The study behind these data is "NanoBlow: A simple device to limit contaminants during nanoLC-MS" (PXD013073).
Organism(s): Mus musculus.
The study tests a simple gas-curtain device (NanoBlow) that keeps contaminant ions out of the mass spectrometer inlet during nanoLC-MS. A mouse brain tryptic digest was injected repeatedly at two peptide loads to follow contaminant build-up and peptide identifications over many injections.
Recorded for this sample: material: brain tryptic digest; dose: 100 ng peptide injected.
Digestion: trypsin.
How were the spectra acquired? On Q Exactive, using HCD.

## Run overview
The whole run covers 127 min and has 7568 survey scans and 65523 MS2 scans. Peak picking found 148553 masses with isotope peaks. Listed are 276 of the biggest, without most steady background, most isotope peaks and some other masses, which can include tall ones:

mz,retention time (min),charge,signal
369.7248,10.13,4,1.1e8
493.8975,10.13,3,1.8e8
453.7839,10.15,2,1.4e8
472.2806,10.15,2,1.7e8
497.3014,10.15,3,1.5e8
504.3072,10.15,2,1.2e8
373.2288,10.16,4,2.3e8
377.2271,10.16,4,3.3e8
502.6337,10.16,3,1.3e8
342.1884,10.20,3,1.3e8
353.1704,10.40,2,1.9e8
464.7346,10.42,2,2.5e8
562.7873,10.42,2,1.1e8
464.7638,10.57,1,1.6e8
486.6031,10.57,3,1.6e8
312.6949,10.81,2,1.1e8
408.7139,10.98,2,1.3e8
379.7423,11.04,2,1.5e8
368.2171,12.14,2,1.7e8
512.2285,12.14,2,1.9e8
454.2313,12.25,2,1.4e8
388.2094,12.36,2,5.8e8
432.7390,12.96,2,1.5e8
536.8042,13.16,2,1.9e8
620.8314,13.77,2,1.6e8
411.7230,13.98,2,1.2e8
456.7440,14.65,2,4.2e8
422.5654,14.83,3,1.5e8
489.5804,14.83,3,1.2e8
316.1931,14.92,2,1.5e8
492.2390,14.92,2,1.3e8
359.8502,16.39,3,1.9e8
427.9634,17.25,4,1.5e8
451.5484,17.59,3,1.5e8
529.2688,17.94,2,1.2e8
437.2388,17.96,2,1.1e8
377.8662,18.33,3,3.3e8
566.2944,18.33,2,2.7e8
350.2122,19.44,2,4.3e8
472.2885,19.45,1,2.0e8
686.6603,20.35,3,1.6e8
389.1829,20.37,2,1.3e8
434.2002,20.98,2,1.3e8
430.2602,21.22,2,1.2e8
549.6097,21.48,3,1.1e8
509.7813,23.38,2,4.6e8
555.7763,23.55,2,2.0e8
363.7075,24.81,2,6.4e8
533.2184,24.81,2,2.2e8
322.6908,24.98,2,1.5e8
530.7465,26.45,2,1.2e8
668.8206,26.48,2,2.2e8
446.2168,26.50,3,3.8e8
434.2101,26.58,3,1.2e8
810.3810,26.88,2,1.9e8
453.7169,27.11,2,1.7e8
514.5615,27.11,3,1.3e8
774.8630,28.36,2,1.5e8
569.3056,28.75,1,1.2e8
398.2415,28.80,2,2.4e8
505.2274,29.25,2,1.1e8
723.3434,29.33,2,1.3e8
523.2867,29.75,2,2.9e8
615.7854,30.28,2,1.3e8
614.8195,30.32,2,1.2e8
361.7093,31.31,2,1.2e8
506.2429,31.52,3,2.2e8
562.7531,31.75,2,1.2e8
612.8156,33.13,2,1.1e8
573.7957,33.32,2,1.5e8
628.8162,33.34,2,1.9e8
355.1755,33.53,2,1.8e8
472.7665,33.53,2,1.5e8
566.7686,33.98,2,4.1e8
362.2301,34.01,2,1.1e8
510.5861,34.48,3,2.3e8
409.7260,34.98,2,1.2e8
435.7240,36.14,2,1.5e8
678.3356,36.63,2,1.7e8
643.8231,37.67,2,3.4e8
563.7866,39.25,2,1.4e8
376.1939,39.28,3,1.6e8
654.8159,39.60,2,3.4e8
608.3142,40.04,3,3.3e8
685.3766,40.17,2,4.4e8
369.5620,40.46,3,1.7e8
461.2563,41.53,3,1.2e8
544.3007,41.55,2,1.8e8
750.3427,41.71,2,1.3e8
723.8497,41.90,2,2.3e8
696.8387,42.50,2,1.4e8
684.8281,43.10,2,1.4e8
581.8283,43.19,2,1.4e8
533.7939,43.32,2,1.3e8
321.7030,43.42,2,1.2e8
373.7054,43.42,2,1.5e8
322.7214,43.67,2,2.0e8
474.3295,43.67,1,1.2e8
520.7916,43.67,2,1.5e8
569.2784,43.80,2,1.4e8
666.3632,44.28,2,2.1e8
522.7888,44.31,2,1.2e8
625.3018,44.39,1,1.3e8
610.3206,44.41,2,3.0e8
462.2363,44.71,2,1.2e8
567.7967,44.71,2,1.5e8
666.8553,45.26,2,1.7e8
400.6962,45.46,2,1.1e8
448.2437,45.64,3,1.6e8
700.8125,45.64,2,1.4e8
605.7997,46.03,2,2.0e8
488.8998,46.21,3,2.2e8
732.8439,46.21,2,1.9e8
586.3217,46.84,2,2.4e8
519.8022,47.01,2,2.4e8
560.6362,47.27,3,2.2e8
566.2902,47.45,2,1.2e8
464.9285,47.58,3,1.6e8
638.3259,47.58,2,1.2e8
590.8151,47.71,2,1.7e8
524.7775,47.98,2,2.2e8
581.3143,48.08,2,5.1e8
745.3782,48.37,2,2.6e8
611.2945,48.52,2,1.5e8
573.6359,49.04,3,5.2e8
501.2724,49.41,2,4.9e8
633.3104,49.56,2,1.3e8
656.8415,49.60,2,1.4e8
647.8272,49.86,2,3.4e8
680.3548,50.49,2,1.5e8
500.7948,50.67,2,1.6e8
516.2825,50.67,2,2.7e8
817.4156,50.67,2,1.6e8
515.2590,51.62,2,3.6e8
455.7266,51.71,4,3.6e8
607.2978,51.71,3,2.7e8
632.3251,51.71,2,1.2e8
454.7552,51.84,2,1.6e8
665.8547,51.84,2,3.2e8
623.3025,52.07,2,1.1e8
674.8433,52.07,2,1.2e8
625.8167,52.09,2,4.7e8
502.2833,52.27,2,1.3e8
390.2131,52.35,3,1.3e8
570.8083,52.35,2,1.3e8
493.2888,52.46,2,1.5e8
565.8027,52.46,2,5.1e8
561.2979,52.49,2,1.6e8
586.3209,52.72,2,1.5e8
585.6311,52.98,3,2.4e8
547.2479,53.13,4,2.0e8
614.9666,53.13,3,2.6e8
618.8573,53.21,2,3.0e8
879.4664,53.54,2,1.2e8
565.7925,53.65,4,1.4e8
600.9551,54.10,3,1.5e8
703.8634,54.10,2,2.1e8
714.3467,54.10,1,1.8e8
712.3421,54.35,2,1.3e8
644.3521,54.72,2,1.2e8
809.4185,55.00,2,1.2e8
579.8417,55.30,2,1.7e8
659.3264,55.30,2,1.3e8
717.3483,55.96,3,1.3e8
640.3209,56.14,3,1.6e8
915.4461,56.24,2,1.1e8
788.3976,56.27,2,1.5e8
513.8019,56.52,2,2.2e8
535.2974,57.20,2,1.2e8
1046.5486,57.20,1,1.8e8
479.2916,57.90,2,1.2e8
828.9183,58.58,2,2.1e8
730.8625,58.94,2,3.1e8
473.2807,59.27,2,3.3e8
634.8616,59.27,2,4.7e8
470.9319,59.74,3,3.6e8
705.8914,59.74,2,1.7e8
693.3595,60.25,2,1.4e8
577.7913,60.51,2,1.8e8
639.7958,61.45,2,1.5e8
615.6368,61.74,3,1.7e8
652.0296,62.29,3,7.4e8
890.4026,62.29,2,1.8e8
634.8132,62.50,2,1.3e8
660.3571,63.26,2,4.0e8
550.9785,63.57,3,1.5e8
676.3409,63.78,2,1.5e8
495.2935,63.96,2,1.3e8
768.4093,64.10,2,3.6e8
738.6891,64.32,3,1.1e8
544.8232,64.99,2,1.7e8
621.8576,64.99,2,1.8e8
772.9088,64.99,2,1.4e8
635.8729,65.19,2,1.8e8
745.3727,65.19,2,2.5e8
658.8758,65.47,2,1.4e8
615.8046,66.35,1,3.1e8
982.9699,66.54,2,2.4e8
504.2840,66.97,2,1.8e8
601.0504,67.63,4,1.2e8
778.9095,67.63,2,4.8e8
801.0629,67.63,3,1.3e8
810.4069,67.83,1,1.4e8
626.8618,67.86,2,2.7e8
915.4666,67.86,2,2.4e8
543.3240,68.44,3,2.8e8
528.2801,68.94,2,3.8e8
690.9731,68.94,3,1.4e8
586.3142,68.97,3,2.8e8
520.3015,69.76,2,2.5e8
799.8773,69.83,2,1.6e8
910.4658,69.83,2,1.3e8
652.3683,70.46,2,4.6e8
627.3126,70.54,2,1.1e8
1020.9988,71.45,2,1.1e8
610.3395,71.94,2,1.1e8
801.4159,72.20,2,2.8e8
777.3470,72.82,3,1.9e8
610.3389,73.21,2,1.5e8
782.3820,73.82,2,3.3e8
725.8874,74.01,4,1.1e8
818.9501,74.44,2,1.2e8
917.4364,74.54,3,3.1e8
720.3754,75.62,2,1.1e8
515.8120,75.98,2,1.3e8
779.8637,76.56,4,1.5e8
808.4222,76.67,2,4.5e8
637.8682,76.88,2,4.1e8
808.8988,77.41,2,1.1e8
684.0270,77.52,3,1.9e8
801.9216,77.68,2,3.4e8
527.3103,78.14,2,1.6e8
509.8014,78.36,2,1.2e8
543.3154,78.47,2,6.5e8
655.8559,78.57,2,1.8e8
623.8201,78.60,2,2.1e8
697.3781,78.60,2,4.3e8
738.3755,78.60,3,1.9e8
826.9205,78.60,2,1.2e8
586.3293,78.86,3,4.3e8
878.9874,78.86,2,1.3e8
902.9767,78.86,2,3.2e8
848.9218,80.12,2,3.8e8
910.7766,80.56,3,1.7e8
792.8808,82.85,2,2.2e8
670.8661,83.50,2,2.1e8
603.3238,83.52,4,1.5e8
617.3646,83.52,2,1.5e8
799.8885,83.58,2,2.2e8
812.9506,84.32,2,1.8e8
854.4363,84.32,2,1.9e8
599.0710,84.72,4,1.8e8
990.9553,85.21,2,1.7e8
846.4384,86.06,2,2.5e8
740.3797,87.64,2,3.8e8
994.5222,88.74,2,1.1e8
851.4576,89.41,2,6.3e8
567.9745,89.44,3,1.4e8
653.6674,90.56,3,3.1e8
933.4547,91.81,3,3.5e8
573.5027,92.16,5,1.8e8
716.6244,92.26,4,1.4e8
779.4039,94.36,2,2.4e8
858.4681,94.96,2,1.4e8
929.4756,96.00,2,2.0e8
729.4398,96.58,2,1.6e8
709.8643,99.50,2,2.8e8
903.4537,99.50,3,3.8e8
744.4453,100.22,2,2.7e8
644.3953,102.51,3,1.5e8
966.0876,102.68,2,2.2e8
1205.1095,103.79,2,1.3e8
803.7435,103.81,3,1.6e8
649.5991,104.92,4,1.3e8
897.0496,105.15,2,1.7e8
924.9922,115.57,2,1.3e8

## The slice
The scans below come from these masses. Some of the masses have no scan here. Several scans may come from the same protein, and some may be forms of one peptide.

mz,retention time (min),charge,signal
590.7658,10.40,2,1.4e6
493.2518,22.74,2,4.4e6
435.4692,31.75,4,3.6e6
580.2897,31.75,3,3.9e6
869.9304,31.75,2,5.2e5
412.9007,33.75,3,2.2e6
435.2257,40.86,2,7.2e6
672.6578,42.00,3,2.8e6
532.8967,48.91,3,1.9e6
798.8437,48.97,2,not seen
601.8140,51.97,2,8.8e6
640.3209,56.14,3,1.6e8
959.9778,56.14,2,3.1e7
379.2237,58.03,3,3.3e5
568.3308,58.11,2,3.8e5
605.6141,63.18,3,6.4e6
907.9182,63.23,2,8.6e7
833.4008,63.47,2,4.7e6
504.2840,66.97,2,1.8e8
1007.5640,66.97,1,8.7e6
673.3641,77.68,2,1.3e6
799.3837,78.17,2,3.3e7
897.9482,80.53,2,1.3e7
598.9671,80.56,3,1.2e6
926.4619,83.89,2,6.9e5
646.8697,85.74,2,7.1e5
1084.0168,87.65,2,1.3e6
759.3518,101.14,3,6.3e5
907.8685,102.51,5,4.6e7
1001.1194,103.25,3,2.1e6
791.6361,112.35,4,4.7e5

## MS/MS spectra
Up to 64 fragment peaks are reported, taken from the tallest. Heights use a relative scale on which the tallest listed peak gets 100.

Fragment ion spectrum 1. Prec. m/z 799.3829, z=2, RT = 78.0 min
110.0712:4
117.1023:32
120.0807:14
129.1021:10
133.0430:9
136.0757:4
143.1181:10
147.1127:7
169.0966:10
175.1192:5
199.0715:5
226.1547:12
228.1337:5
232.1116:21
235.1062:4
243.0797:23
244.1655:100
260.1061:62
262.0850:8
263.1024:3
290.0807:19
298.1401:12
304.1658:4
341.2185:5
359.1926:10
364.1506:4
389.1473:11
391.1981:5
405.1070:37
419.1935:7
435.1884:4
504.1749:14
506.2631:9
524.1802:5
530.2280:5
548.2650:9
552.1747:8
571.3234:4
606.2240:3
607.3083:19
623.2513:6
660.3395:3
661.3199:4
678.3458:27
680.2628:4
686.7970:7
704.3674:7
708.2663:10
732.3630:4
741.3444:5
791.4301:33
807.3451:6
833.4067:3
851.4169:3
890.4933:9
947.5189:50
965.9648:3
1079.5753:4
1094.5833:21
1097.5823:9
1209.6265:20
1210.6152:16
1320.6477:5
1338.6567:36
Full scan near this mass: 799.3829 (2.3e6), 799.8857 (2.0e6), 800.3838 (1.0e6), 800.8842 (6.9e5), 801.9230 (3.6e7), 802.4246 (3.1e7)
Peak identities:
mz,ion
147.1127,y1
244.1655,y2
359.1926,y3
506.2631,y4
607.3083,y5
678.3458,y6
791.4301,y7
890.4933,y8
947.5189,y9
1094.5833,y10
1338.6567,y12
260.1061,b2
389.1473,b3
504.1749,b4
708.2663,b6
129.1021,y1-H2O
226.1547,y2-H2O
660.3395,y6-H2O
661.3199,y6-NH3
1320.6477,y12-H2O
232.1116,a2
235.1062,internal DF-CO
262.0850,internal C(cam)E-CO
263.1024,internal DF
290.0807,internal C(cam)E
304.1658,internal FGV
341.2185,internal GVIA
364.1506,internal TFD
405.1070,internal C(cam)ED
419.1935,internal DFGV
435.1884,internal ATFD
552.1747,internal C(cam)EDF
120.0807,immonium F
133.0430,immonium C(cam)
Candidates:
* VC(cam)EDFGVIATFDPK - 0.99
Source protein: Glutamine synthetase (Glul, P15105)

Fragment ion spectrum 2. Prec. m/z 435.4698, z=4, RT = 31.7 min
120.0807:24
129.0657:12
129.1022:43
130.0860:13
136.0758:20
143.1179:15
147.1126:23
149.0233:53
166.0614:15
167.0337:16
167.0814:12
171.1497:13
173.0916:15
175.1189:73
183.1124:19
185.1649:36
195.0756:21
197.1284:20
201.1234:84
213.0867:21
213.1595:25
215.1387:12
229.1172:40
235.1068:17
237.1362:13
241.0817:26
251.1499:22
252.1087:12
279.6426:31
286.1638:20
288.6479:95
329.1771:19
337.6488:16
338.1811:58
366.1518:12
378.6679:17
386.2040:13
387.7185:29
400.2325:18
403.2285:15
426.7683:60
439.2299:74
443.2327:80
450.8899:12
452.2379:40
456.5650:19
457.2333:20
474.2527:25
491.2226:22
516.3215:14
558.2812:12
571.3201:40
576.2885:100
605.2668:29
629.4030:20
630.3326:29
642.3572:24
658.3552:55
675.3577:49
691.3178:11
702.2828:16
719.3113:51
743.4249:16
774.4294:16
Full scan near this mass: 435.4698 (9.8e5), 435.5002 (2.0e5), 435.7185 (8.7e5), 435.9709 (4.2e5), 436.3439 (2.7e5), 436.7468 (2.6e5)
Peak identities:
mz,ion
175.1189,y1
338.1811,y2
439.2299,y3
576.2885,y4
288.6479,y4 2+
675.3577,y5
774.4294,y6
387.7185,y6 2+
452.2379,y7 2+
456.5650,y11 3+
558.2812,y4-H2O
279.6426,y4-H2O 2+
329.1771,y5-H2O 2+
443.2327,y7-H2O 2+
241.0817,b2-H2O
491.2226,b4-H2O
605.2668,b5-H2O
719.3113,b6-H2O
201.1234,internal VE-CO
229.1172,internal VE
237.1362,internal VH
251.1499,internal IH
252.1087,internal HN
366.1518,internal HNN
136.0758,immonium Y
Candidates:
* EEIHNNVEVVHTYR - 0.99
Source protein: Protein NDRG1 (Ndrg1, Q62433)

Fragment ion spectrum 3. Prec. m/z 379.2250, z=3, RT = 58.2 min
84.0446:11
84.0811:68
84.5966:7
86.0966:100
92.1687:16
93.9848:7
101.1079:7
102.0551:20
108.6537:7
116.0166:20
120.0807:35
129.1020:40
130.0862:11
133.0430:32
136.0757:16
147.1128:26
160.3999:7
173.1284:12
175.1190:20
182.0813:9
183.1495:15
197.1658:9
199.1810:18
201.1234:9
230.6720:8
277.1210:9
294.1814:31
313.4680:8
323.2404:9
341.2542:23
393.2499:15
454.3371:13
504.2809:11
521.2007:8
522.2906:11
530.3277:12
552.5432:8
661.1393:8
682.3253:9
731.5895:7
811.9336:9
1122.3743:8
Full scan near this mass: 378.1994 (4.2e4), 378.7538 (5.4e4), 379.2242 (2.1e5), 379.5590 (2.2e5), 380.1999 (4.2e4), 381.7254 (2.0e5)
Peak identities:
mz,ion
147.1128,y1
294.1814,y2
393.2499,y3
522.2906,y4
682.3253,y5
504.2809,y8 2+
341.2542,b3
454.3371,b4
129.1020,y1-H2O
130.0862,y1-NH3
323.2404,b3-H2O
101.1079,a1
84.0446,immonium E-H2O
84.0811,immonium K-NH3
86.0966,immonium L/I
102.0551,immonium E
120.0807,immonium F
133.0430,immonium C(cam)
Candidates:
* KLVLC(cam)EVFK - 0.99
Source protein: Glutamine synthetase (Glul, P15105)

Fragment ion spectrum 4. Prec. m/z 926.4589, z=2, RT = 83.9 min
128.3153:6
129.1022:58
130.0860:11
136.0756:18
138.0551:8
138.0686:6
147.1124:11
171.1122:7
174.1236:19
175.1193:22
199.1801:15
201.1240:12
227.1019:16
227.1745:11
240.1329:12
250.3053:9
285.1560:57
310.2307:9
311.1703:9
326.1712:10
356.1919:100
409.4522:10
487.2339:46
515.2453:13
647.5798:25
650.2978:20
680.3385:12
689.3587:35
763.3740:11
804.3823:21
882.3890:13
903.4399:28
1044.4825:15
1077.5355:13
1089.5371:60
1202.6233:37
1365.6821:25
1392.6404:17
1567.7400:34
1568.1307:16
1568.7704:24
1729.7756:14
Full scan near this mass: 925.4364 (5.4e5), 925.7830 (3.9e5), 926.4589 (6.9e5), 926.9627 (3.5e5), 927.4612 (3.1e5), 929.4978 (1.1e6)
Peak identities:
mz,ion
175.1193,y1
689.3587,y7
804.3823,y8
903.4399,y9
1089.5371,y10
1202.6233,y11
1365.6821,y12
1567.7400,y14
285.1560,b2
356.1919,b3
487.2339,b4
650.2978,b5
763.3740,b6
129.1022,a1
171.1122,internal GL
136.0756,immonium Y
Candidates:
* (cam)-VQAMYIWVDGTGEGLR - 0.75
Source protein: Glutamine synthetase (Glul, P15105), if the peptide is right

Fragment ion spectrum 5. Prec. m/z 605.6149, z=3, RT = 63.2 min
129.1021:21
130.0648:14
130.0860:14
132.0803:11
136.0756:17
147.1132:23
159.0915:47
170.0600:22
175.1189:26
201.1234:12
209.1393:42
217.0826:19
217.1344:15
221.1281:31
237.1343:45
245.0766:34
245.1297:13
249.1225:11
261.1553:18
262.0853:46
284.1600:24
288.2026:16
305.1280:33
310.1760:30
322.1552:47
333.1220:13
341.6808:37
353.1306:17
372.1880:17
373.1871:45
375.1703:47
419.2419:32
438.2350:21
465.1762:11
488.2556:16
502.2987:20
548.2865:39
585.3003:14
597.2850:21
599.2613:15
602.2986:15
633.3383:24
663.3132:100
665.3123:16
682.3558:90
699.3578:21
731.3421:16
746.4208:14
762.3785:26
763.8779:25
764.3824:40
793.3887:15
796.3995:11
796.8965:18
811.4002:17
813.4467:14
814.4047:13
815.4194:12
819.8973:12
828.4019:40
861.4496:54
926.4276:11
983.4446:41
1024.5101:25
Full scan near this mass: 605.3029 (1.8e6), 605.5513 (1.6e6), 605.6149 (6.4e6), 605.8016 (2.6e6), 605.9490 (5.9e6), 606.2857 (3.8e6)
Peak identities:
mz,ion
147.1132,y1
310.1760,y2
438.2350,y3
585.3003,y4
682.3558,y5
341.6808,y5 2+
811.4002,y6
926.4276,y7
983.4446,y8
262.0853,b2
375.1703,b3
488.2556,b4
602.2986,b5
731.3421,b6
129.1021,y1-H2O
130.0860,y1-NH3
793.3887,y6-H2O
373.1871,internal PFQ
136.0756,immonium Y
Candidates:
* TC(cam)LLNETGDEPFQYK - 0.99
Source protein: Glutamine synthetase (Glul, P15105)

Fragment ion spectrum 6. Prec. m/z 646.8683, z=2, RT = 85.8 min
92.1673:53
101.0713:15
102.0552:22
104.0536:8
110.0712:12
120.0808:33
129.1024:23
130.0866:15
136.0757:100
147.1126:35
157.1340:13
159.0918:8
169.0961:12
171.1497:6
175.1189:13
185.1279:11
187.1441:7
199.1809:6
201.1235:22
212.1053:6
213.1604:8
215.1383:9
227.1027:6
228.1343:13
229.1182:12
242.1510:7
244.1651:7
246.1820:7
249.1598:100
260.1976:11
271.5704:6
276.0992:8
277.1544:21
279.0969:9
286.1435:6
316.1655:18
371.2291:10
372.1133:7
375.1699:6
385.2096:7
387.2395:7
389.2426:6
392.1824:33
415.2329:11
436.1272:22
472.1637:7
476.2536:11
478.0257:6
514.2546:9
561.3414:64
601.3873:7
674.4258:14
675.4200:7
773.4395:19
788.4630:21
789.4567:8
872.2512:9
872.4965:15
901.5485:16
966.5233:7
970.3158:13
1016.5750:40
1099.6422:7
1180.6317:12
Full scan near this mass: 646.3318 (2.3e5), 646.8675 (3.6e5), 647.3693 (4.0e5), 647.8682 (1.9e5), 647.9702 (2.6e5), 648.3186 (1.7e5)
Peak identities:
mz,ion
147.1126,y1
246.1820,y2
561.3414,y5
674.4258,y6
788.4630,y7
901.5485,y8
1016.5750,y9
277.1544,b2
392.1824,b3
129.1024,y1-H2O
130.0866,y1-NH3
249.1598,a2
169.0961,internal PA
201.1235,internal DL-CO
228.1343,internal LN
229.1182,internal DL
279.0969,internal YD
316.1655,internal PAF
415.2329,internal PAFV
120.0808,immonium F
136.0757,immonium Y
Candidates:
* IYDLNIPAFVK - 0.99
Source protein: Cytoplasmic protein NCK2 (Nck2, O55033)

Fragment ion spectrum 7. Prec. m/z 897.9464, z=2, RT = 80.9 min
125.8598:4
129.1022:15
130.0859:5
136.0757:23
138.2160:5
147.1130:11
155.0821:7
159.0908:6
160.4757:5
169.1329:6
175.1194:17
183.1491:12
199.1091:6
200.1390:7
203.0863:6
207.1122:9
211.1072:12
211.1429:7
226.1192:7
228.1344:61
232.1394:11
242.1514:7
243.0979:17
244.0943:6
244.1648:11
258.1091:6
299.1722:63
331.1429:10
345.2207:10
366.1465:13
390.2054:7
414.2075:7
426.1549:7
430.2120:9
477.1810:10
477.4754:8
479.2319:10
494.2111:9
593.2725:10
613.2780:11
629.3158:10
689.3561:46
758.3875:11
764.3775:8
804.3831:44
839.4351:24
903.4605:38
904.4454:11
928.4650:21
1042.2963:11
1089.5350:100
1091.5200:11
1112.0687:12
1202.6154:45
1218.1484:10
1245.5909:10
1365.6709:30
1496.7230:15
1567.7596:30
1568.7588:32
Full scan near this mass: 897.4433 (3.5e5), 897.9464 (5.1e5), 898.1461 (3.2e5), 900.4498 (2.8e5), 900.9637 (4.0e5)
Peak identities:
mz,ion
175.1194,y1
345.2207,y3
689.3561,y7
804.3831,y8
903.4605,y9
1089.5350,y10
1202.6154,y11
1365.6709,y12
1496.7230,y13
1567.7596,y14
228.1344,b2
299.1722,b3
430.2120,b4
593.2725,b5
211.1072,b2-NH3
200.1390,a2
203.0863,internal AM
244.0943,internal GEG
331.1429,internal QAM
366.1465,internal AMY
479.2319,internal AMYI
136.0757,immonium Y
159.0908,immonium W
1568.7588,y14 isotope
Candidates:
* VQAMYIWVDGTGEGLR - 0.99
Source protein: Glutamine synthetase (Glul, P15105)

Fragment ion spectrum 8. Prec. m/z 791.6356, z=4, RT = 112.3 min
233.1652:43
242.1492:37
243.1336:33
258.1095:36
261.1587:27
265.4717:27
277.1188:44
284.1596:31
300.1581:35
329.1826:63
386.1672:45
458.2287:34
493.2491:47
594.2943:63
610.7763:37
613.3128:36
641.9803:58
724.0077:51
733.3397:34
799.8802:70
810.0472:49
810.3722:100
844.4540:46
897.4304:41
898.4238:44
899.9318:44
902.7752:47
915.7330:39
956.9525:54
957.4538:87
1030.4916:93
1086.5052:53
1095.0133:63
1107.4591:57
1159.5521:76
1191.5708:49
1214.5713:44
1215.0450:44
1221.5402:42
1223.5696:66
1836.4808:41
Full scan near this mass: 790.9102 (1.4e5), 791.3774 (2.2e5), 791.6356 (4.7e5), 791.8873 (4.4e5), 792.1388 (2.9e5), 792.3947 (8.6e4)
Peak identities:
mz,ion
594.2943,y6
810.3722,y8
1107.4591,y10
610.7763,y11 2+
799.8802,y15 2+
899.9318,y17 2+
956.9525,y18 2+
1030.4916,y19 2+
1095.0133,y20 2+
1159.5521,y21 2+
1223.5696,y22 2+
902.7752,y24 3+
329.1826,b3
458.2287,b4
1214.5713,y22-H2O 2+
1215.0450,y22-NH3 2+
957.4538,b8-H2O
1086.5052,b9-H2O
233.1652,internal FL-CO
242.1492,internal LQ
243.1336,internal LE
258.1095,internal QE
261.1587,internal FL
277.1188,internal EF
Candidates:
* TNLEFLQEQ(deam)FNSIAAHVLHC(cam)TDSGFGAR - 0.40
* TNLEFLQEQFNSIAAHVLHC(cam)TDSGFGAR isolated at M+1 - 0.35
* TNLEFLQEQFN(deam)SIAAHVLHC(cam)TDSGFGAR - 0.05
Source protein: Large proline-rich protein BAG6 (Bag6, Q9Z1R2)

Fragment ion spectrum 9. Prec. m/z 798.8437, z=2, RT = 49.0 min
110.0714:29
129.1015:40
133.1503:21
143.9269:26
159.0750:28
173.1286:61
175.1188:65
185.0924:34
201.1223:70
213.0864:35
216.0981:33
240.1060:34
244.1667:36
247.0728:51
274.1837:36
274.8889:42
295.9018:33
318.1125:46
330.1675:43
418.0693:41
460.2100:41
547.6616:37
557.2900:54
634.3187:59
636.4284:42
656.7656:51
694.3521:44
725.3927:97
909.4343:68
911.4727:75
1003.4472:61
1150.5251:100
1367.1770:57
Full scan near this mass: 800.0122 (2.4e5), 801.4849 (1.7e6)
Peak identities:
mz,ion
175.1188,y1
274.1837,y2
694.3521,y6
1003.4472,y9
1150.5251,y10
247.0728,b2
318.1125,b3
110.0714,immonium H
Candidates:
* MDAEFGHDSGFEVR - 0.99
Source protein: Amyloid-beta precursor protein (App, P12023)

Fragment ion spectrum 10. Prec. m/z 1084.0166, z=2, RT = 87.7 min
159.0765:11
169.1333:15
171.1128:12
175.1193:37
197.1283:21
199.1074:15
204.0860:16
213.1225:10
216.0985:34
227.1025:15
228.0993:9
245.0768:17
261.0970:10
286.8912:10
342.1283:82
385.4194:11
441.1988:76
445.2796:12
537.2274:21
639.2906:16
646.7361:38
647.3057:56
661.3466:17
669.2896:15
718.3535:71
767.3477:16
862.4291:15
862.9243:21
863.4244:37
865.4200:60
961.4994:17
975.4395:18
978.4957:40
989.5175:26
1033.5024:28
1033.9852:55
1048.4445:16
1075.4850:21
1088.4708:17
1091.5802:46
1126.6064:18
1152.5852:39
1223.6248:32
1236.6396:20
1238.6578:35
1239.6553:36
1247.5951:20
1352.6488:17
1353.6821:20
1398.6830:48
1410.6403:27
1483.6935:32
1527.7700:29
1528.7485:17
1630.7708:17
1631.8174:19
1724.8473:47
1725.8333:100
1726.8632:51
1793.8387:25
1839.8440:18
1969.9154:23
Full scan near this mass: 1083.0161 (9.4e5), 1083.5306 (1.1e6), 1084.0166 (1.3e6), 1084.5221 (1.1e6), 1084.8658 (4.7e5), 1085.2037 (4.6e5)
Peak identities:
mz,ion
445.2796,y4
661.3466,y6
989.5175,y9
1152.5852,y10
1223.6248,y11
1352.6488,y12
1483.6935,y13
1630.7708,y14
1793.8387,y15
159.0765,b2
537.2274,b5
228.0993,b3-H2O
1075.4850,precursor-NH3 2+
Candidates:
* SASQYFMEAYNTISEQAVK - 0.99
Source protein: Disks large-associated protein 1 (Dlgap1, Q9D415)
Apparently also in the isolation window: VPEDPTQC(cam)FLLFANQTER (2+, m/z 1083.02): y1 175.1193, b2 197.1283, b4 441.1988, y5 647.3057, y8 978.4957, y9 1091.5802, y11 1398.6830

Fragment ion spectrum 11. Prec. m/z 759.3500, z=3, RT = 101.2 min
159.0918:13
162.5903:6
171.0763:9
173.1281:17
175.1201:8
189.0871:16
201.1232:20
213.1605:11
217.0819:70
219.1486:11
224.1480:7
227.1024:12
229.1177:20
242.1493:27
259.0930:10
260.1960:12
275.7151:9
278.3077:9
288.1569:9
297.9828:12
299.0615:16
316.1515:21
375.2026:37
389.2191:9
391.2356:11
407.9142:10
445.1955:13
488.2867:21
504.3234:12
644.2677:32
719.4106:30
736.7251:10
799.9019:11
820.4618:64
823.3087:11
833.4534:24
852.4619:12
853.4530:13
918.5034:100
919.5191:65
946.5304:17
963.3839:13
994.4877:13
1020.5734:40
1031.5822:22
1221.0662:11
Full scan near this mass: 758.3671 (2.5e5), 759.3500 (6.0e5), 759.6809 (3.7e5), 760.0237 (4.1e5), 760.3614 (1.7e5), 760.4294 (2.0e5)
Peak identities:
mz,ion
260.1960,y2
391.2356,y3
504.3234,y4
719.4106,y6
820.4618,y7
919.5191,y8
1020.5734,y9
217.0819,b2
316.1515,b3
445.1955,b4
189.0871,a2
288.1569,a3
159.0918,immonium W
Candidates:
* SEVEEWSDMYTVTSQLMLK - 0.99
Source protein: Cell adhesion molecule 1 (Cadm1, Q8R5M8)

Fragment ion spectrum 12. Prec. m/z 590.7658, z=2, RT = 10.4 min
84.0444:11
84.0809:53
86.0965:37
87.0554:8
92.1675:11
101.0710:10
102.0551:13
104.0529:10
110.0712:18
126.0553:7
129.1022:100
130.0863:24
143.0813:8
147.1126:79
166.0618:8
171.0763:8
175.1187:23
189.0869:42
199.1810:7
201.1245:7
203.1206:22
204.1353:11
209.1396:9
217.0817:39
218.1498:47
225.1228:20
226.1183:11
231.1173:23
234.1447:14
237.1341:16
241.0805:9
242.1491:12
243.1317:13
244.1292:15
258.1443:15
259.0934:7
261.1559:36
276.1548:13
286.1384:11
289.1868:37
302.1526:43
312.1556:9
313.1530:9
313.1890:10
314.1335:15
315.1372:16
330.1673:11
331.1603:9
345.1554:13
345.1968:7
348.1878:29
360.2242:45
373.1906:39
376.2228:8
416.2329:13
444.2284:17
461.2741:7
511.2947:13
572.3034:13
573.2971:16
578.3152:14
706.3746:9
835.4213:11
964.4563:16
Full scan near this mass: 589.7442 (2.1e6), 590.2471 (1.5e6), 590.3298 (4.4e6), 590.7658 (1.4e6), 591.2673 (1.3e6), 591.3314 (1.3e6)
Peak identities:
mz,ion
147.1126,y1
578.3152,y6
706.3746,y7
835.4213,y8
964.4563,y9
217.0817,b2
129.1022,y1-H2O
130.0863,y1-NH3
189.0869,a2
84.0444,immonium E-H2O
84.0809,immonium K-NH3
101.0710,immonium Q
102.0551,immonium E
Candidates:
* SEEEQSSASVK - 0.90
Source protein: Heterogeneous nuclear ribonucleoproteins C1/C2 (Hnrnpc, Q9Z204)

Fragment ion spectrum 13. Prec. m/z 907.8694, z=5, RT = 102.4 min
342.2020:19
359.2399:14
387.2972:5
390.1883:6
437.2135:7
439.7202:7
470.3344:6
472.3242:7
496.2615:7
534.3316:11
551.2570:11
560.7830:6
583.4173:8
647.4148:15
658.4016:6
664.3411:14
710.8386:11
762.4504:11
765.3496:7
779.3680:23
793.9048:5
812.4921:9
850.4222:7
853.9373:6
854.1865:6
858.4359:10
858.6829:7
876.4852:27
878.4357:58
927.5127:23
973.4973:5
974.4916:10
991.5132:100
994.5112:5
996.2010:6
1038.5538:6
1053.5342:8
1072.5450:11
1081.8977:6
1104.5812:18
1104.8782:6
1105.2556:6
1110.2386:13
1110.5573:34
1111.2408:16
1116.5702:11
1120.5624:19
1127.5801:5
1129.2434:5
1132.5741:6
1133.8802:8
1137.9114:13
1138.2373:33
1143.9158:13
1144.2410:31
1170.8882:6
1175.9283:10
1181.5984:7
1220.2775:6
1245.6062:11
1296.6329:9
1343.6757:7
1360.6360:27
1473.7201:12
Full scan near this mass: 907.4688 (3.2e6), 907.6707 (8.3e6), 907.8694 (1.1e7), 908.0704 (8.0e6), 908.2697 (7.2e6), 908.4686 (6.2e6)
Peak identities:
mz,ion
664.3411,y5
779.3680,y6
390.1883,y6 2+
878.4357,y7
439.7202,y7 2+
991.5132,y8
496.2615,y8 2+
973.4973,y8-H2O
974.4916,y8-NH3
Candidates:
* NLLEMTFEC(cam)QNLGKLTTVQIGHDNSGLLAKW(diox)LVDC(cam)VMVR - 0.20
* NLLEM(diox)TFEC(cam)QNLGKLTTVQIGHDNSGLLAKWLVDC(cam)VMVR - 0.10
Source protein: DENN domain-containing protein 5B (Dennd5b, A2RSQ0), if the peptide is right

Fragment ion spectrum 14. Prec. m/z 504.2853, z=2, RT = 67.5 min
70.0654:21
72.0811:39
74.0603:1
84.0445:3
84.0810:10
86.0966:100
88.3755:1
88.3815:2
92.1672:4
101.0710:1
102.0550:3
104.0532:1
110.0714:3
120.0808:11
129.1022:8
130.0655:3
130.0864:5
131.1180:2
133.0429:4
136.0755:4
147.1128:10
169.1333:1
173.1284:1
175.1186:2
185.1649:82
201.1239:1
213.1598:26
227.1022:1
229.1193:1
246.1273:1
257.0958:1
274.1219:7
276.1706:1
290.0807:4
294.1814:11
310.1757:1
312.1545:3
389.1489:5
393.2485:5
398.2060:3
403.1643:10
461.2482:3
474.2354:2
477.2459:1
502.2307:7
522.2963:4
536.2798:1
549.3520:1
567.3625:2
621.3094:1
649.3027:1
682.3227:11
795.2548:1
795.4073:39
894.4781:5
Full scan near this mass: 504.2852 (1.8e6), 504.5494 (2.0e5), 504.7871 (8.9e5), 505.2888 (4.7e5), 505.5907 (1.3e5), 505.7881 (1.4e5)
Relative to scan 3, the neutral mass is about 128.10 Da lighter. Recurring here: that scan's y1, y2, y3, y4 and y5. Moved by the same mass: that scan's b3 to 213.1598 (b2 here).
Peak identities:
mz,ion
147.1128,y1
294.1814,y2
393.2485,y3
522.2963,y4
682.3227,y5
795.4073,y6
398.2060,y6 2+
894.4781,y7
213.1598,b2
129.1022,y1-H2O
130.0864,y1-NH3
276.1706,y2-H2O
185.1649,a2
201.1239,internal EV-CO
229.1193,internal EV
246.1273,internal LC(cam)-CO
274.1219,internal LC(cam)
290.0807,internal C(cam)E
389.1489,internal C(cam)EV
403.1643,internal LC(cam)E
502.2307,internal VLC(cam)E
72.0811,immonium V
84.0445,immonium E-H2O
84.0810,immonium K-NH3
86.0966,immonium L/I
102.0550,immonium E
120.0808,immonium F
133.0429,immonium C(cam)
Candidates:
* LVLC(cam)EVFK - 0.99
Source protein: Glutamine synthetase (Glul, P15105)

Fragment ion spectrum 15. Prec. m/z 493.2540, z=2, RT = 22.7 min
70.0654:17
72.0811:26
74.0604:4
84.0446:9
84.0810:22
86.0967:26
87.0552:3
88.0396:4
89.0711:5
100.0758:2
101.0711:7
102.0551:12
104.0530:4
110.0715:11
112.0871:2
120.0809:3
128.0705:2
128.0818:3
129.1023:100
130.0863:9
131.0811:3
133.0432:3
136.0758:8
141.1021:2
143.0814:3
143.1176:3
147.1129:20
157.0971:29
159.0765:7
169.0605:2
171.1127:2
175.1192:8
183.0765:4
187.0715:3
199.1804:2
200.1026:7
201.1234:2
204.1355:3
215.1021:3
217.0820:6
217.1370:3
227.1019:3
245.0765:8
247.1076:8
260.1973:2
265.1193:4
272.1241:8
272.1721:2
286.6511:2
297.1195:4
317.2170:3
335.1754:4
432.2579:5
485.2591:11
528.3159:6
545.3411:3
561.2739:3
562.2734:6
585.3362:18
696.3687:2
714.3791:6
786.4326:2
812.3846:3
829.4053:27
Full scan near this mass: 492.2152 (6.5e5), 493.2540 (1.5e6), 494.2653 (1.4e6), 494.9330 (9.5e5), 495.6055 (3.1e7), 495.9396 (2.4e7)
Peak identities:
mz,ion
147.1129,y1
260.1973,y2
317.2170,y3
528.3159,y5
585.3362,y6
714.3791,y7
829.4053,y8
157.0971,b2
272.1241,b3
130.0863,y1-NH3
696.3687,y7-H2O
812.3846,y8-NH3
129.1023,a2
143.1176,internal GL-CO
159.0765,internal EG-CO
169.0605,internal EG-H2O
171.1127,internal GL
187.0715,internal EG
215.1021,internal VD
217.0820,internal DE-CO
245.0765,internal DE
70.0654,immonium P
72.0811,immonium V
84.0446,immonium E-H2O
84.0810,immonium K-NH3
86.0967,immonium L/I
87.0552,immonium N
88.0396,immonium D
102.0551,immonium E
Candidates:
* GVDEGPNGLK - 0.99
Source protein: Glycerol-3-phosphate dehydrogenase [NAD(+)], cytoplasmic (Gpd1, P13707)

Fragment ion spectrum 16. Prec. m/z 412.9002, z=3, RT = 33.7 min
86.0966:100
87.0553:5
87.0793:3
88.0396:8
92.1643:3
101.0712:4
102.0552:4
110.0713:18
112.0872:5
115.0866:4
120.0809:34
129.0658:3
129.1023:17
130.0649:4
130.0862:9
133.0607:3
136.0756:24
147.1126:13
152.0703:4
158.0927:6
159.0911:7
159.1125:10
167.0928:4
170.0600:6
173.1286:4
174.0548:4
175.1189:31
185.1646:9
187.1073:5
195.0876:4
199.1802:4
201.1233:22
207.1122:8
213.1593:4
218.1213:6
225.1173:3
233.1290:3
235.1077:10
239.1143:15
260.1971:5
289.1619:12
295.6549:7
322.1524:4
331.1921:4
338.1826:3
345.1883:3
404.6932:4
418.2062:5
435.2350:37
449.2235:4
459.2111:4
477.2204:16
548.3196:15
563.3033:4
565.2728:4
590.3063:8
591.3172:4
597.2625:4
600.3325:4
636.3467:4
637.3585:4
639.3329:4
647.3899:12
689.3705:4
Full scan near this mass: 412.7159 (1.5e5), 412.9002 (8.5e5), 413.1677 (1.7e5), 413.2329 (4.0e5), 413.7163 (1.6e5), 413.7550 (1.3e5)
Peak identities:
mz,ion
175.1189,y1
338.1826,y2
435.2350,y3
218.1213,y3 2+
548.3196,y4
647.3899,y5
239.1143,b2
477.2204,b4
590.3063,b5
295.6549,b5 2+
689.3705,b6
345.1883,b6 2+
158.0927,y1-NH3
418.2062,y3-NH3
322.1524,b3-H2O
459.2111,b4-H2O
449.2235,a4
185.1646,internal IV-CO
213.1593,internal IV
86.0966,immonium L/I
110.0713,immonium H
112.0872,immonium R-NH3
136.0756,immonium Y
Candidates:
* THTHIVIPYR - 0.99
Source protein: Amyloid-beta precursor protein (App, P12023)

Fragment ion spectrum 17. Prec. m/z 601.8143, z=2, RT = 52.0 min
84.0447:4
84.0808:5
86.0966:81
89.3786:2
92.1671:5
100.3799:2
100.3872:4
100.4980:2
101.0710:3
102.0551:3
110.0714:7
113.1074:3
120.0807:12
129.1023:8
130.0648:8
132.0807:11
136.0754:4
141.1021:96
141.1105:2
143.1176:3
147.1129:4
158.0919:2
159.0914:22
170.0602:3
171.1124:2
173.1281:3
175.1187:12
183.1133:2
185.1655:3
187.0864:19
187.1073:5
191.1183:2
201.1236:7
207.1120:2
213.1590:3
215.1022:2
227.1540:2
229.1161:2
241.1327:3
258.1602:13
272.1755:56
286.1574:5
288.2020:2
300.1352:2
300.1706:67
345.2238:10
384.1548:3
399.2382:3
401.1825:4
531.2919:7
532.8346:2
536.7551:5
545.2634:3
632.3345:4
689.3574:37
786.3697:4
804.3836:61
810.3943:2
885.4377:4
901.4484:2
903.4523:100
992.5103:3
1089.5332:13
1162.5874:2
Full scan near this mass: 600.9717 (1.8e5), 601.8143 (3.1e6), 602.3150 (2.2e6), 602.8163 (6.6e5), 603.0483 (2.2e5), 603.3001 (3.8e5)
Compared with scan 7, this peptide measures about 592.26 Da lighter. Recurring here: that scan's y1, y3, y7, y8, y9 and y10.
Peak identities:
mz,ion
175.1187,y1
288.2020,y2
345.2238,y3
531.2919,y5
632.3345,y6
689.3574,y7
804.3836,y8
903.4523,y9
1089.5332,y10
545.2634,y10 2+
300.1706,b2
399.2382,b3
158.0919,y1-NH3
786.3697,y8-H2O
885.4377,y9-H2O
536.7551,y10-NH3 2+
272.1755,a2
143.1176,internal GL-CO
171.1124,internal GL
187.1073,internal VD-CO
215.1022,internal VD
401.1825,internal WVD
84.0447,immonium E-H2O
86.0966,immonium L/I
102.0551,immonium E
159.0914,immonium W
Candidates:
* IWVDGTGEGLR - 0.99
Source protein: Glutamine synthetase (Glul, P15105)

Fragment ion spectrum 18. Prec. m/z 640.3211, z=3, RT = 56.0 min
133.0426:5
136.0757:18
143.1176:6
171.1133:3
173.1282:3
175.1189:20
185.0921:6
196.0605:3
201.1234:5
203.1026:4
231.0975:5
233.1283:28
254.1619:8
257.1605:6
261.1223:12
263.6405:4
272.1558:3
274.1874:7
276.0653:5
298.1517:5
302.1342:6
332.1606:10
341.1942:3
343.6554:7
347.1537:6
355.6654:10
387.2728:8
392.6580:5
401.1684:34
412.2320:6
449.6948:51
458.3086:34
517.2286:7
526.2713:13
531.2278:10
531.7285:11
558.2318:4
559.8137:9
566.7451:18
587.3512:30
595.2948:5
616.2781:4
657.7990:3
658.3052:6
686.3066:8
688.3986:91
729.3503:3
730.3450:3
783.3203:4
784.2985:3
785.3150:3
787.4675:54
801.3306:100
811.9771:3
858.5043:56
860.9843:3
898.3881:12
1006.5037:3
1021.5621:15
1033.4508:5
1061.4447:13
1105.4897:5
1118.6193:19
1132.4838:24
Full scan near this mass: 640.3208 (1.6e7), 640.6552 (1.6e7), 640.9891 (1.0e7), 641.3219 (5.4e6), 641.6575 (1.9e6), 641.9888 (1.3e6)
Peak identities:
mz,ion
175.1189,y1
274.1874,y2
387.2728,y3
458.3086,y4
587.3512,y5
688.3986,y6
787.4675,y7
858.5043,y8
1021.5621,y9
1118.6193,y10
559.8137,y10 2+
254.1619,b2
341.1942,b3
412.2320,b4
526.2713,b5
263.6405,b5 2+
686.3066,b6
343.6554,b6 2+
801.3306,b7
401.1684,b7 2+
898.3881,b8
449.6948,b8 2+
1061.4447,b9
531.2278,b9 2+
1132.4838,b10
566.7451,b10 2+
616.2781,b11 2+
257.1605,y2-NH3
783.3203,b7-H2O
784.2985,b7-NH3
392.6580,b7-NH3 2+
558.2318,b10-NH3 2+
657.7990,b12-H2O 2+
658.3052,a6
1033.4508,a9
143.1176,internal AV-CO
171.1133,internal AV
173.1282,internal VT-CO
185.0921,internal PS
201.1234,internal VT
203.1026,internal TE-CO
231.0975,internal TE
233.1283,internal PY-CO
261.1223,internal PY
276.0653,internal C(cam)D
302.1342,internal TEA
332.1606,internal PYA
133.0426,immonium C(cam)
136.0757,immonium Y
531.7285,b9 2+ isotope
Candidates:
* RPSANC(cam)DPYAVTEAIVR - 0.99
Source protein: Glutamine synthetase (Glul, P15105)

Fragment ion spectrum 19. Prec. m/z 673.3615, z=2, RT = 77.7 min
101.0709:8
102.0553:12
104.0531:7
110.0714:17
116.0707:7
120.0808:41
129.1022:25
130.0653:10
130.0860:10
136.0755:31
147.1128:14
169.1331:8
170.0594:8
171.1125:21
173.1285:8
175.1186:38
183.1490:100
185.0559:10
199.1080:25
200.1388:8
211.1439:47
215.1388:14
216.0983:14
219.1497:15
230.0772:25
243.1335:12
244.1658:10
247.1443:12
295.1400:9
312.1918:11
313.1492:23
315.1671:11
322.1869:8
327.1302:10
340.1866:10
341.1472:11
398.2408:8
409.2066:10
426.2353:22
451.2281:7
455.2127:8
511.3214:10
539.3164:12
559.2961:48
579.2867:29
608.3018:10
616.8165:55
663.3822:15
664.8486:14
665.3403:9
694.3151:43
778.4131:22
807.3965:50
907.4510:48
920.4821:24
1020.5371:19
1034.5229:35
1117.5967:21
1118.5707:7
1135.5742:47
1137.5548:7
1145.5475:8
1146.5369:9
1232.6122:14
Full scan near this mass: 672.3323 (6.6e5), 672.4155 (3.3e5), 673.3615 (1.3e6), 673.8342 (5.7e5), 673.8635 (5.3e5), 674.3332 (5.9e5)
Peak identities:
mz,ion
175.1186,y1
451.2281,y3
579.2867,y4
694.3151,y5
807.3965,y6
920.4821,y7
1034.5229,y8
1135.5742,y9
1232.6122,y10
616.8165,y10 2+
211.1439,b2
312.1918,b3
426.2353,b4
539.3164,b5
608.3018,y10-NH3 2+
409.2066,b4-NH3
183.1490,a2
398.2408,a4
511.3214,a5
664.8486,precursor-NH3 2+
171.1125,internal PT-CO
199.1080,internal PT
216.0983,internal TN
295.1400,internal PTN-H2O
313.1492,internal PTN
101.0709,immonium Q
102.0553,immonium E
120.0808,immonium F
Candidates:
* LPTNLLDQFER - 0.99
Source protein: Disks large-associated protein 1 (Dlgap1, Q9D415)

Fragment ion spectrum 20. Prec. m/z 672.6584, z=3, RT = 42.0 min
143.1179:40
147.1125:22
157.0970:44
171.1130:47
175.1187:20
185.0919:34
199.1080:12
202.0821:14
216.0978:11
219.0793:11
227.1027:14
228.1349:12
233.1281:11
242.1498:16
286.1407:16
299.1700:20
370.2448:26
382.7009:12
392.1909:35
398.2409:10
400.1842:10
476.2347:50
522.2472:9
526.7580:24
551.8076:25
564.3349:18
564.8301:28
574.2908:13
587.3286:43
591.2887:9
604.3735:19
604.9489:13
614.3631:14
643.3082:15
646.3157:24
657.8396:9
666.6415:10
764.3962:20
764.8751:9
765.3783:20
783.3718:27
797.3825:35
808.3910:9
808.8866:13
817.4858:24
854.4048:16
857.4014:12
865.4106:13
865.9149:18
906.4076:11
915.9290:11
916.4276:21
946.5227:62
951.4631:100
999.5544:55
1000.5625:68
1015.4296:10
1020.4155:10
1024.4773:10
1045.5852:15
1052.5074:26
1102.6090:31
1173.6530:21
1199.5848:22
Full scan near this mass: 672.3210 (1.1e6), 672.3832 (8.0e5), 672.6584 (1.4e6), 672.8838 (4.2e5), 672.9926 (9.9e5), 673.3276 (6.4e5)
Peak identities:
mz,ion
175.1187,y1
646.3157,y5
783.3718,y6
392.1909,y6 2+
854.4048,y7
951.4631,y8
476.2347,y8 2+
1052.5074,y9
526.7580,y9 2+
1199.5848,y10
764.8751,y13 2+
808.3910,y14 2+
865.4106,y15 2+
915.9290,y16 2+
643.3082,y17 3+
185.0919,b2
286.1407,b3
400.1842,b4
591.2887,y10-H2O 2+
157.0970,a2
666.6415,precursor-NH3 3+
765.3783,y13 2+ isotope
808.8866,y14 2+ isotope
865.9149,y15 2+ isotope
916.4276,y16 2+ isotope
Candidates:
* SPTNSSEIFTPAHEENVR isolated at M+1 - 0.90

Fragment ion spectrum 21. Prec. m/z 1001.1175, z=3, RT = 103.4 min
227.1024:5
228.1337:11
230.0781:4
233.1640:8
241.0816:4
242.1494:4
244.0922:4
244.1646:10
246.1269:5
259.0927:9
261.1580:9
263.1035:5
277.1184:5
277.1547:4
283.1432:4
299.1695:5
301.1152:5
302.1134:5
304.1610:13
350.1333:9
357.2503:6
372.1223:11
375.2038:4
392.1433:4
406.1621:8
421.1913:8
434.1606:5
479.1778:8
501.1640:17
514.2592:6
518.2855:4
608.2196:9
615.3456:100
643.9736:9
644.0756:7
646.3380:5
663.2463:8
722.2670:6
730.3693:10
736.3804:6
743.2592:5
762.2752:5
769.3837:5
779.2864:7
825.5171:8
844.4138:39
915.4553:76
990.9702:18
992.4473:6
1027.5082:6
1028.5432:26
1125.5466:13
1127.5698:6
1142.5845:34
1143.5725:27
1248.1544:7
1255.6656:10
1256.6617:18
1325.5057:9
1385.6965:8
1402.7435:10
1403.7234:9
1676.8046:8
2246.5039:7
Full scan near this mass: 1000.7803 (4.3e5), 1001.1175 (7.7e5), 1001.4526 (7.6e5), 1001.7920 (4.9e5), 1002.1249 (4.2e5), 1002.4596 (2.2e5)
Peak identities:
mz,ion
304.1610,y2
518.2855,y4
615.3456,y5
730.3693,y6
844.4138,y7
915.4553,y8
1028.5432,y9
1142.5845,y10
1255.6656,y11
1402.7435,y12
350.1333,b3
479.1778,b4
608.2196,b5
722.2670,b6
779.2864,b7
1325.5057,b12
299.1695,y5-H2O 2+
1125.5466,y10-NH3
1385.6965,y12-NH3
228.1337,internal LN
230.0781,internal DN
233.1640,internal LF-CO
241.0816,internal EE-H2O
244.0922,internal EN
259.0927,internal EE
261.1580,internal LF
263.1035,internal DF
277.1184,internal FE
301.1152,internal ENG
375.2038,internal FLN
392.1433,internal DFE
406.1621,internal FEE
421.1913,internal C(cam)LF
1256.6617,y11 isotope
Candidates:
* SDFEENGSMDNVC(cam)LFLNLANDPTIER isolated at M+1 - 0.80
* SDFEENGSMDNVC(cam)LFLN(deam)LANDPTIER - 0.10
Source protein: V-type proton ATPase subunit B, brain isoform (Atp6v1b2, P62814)

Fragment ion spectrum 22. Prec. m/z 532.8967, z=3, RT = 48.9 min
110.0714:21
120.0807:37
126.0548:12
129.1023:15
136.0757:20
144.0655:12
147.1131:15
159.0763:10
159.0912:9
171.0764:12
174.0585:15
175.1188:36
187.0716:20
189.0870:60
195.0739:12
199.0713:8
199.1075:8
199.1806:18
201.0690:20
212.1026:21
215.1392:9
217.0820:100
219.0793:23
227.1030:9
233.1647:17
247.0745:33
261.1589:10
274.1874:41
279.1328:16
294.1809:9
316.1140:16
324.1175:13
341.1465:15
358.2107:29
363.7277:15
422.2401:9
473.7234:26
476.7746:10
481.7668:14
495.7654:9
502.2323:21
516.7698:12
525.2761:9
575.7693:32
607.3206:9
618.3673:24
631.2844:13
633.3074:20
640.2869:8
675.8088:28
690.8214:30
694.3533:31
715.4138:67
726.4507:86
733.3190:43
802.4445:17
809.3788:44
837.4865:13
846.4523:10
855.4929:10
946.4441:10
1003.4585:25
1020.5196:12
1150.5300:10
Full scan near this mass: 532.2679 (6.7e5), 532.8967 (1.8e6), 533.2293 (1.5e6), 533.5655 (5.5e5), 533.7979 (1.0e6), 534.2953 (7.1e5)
The same neutral mass as scan 9, in a different charge state and at about the same time. Shared peaks include scan 9's b2, y1, y2, y6, y9 and y10.
Peak identities:
mz,ion
175.1188,y1
274.1874,y2
607.3206,y5
694.3533,y6
809.3788,y7
946.4441,y8
473.7234,y8 2+
1003.4585,y9
502.2323,y9 2+
1150.5300,y10
575.7693,y10 2+
640.2869,y11 2+
675.8088,y12 2+
733.3190,y13 2+
247.0745,b2
631.2844,y11-H2O 2+
219.0793,a2
316.1140,internal DAE
110.0714,immonium H
120.0807,immonium F
Candidates:
* MDAEFGHDSGFEVR - 0.99
Source protein: Amyloid-beta precursor protein (App, P12023)

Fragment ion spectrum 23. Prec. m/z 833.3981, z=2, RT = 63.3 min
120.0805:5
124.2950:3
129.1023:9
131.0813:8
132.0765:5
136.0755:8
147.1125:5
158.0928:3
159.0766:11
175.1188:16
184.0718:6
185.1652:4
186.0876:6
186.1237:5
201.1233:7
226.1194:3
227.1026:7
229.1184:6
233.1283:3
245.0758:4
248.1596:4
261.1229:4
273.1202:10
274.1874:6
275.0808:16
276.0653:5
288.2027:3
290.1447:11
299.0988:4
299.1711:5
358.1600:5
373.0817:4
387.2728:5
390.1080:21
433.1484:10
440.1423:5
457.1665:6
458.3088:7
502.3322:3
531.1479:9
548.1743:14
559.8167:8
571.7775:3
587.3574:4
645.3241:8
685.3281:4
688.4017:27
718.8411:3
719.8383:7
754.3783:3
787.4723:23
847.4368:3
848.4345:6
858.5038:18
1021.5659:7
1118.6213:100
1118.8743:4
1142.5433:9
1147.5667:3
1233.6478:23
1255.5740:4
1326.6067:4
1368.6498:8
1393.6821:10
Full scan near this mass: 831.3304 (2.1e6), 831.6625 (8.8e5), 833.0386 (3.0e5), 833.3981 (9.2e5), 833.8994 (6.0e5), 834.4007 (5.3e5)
Compared with scan 18, this peptide measures about 253.16 Da lighter. The peaks in common include that scan's y4, y5, y6, y7, y8, y9, y10 and y10 2+. Shifted by that mass: scan 18's b4 to 159.0766 (b2 here), b6 to 433.1484 (b4 here), b7 to 548.1743 (b5 here).
Peak identities:
mz,ion
175.1188,y1
274.1874,y2
387.2728,y3
458.3088,y4
587.3574,y5
688.4017,y6
787.4723,y7
858.5038,y8
1021.5659,y9
1118.6213,y10
559.8167,y10 2+
1233.6478,y11
1393.6821,y12
159.0766,b2
273.1202,b3
433.1484,b4
548.1743,b5
158.0928,y1-NH3
531.1479,b5-NH3
131.0813,a2
186.0876,internal AN
201.1233,internal VT
233.1283,internal PY-CO
261.1229,internal PY
275.0808,internal NC(cam)
276.0653,internal C(cam)D
390.1080,internal NC(cam)D
136.0755,immonium Y
Candidates:
* SANC(cam)DPYAVTEAIVR - 0.99
Source protein: Glutamine synthetase (Glul, P15105)

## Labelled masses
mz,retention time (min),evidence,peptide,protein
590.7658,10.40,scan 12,SEEEQSSASVK,Hnrnpc
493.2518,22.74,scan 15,GVDEGPNGLK,Gpd1
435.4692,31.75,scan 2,EEIHNNVEVVHTYR,Ndrg1
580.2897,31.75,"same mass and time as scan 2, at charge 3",EEIHNNVEVVHTYR,Ndrg1
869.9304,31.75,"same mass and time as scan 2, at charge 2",EEIHNNVEVVHTYR,Ndrg1
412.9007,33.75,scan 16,THTHIVIPYR,App
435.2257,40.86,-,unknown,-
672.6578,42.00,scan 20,SPTNSSEIFTPAHEENVR isolated at M+1,-
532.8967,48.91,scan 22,MDAEFGHDSGFEVR,App
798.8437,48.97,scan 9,MDAEFGHDSGFEVR,App
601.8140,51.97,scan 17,IWVDGTGEGLR,Glul
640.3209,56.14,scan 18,RPSANC(cam)DPYAVTEAIVR,Glul
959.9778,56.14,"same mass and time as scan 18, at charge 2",RPSANC(cam)DPYAVTEAIVR,Glul
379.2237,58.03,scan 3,KLVLC(cam)EVFK,Glul
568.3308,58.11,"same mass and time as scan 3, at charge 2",KLVLC(cam)EVFK,Glul
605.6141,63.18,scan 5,TC(cam)LLNETGDEPFQYK,Glul
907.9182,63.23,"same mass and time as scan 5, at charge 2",TC(cam)LLNETGDEPFQYK,Glul
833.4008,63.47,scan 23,SANC(cam)DPYAVTEAIVR,Glul
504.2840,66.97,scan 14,LVLC(cam)EVFK,Glul
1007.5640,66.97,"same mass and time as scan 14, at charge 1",LVLC(cam)EVFK,Glul
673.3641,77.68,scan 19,LPTNLLDQFER,Dlgap1
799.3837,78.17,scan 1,VC(cam)EDFGVIATFDPK,Glul
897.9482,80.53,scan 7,VQAMYIWVDGTGEGLR,Glul
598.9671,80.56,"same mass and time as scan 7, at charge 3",VQAMYIWVDGTGEGLR,Glul
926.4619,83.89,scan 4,(cam)-VQAMYIWVDGTGEGLR (uncertain),"Glul, if the peptide is right"
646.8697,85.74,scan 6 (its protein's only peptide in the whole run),IYDLNIPAFVK,Nck2 (rests on one peptide)
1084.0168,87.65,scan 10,SASQYFMEAYNTISEQAVK,Dlgap1
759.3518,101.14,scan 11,SEVEEWSDMYTVTSQLMLK,Cadm1
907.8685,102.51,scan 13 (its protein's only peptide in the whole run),NLLEMTFEC(cam)QNLGKLTTVQIGHDNSGLLAKW(diox)LVDC(cam)VMVR (only a guess),"Dennd5b, if the peptide is right (rests on one peptide)"
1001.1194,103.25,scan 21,SDFEENGSMDNVC(cam)LFLNLANDPTIER isolated at M+1 (uncertain),Atp6v1b2
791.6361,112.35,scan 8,TNLEFLQEQ(deam)FNSIAAHVLHC(cam)TDSGFGAR (modification uncertain),Bag6

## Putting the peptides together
- Scans 1, 3, 5, 7, 14, 17, 18 and 23: 8 peptides of Glutamine synthetase (Glul, P15105). These scans cover residues 26-41, 95-103, 228-241 and 341-372 of its 373 residues. Scan 4 may belong here too.
- Scans 9, 16 and 22: 2 peptides of Amyloid-beta precursor protein (App, P12023). These scans cover residues 107-116 and 671-684 of its 770 residues.
- Scans 10 and 19: 2 peptides of Disks large-associated protein 1 (Dlgap1, Q9D415). These scans cover residues 99-109 and 237-255 of its 992 residues.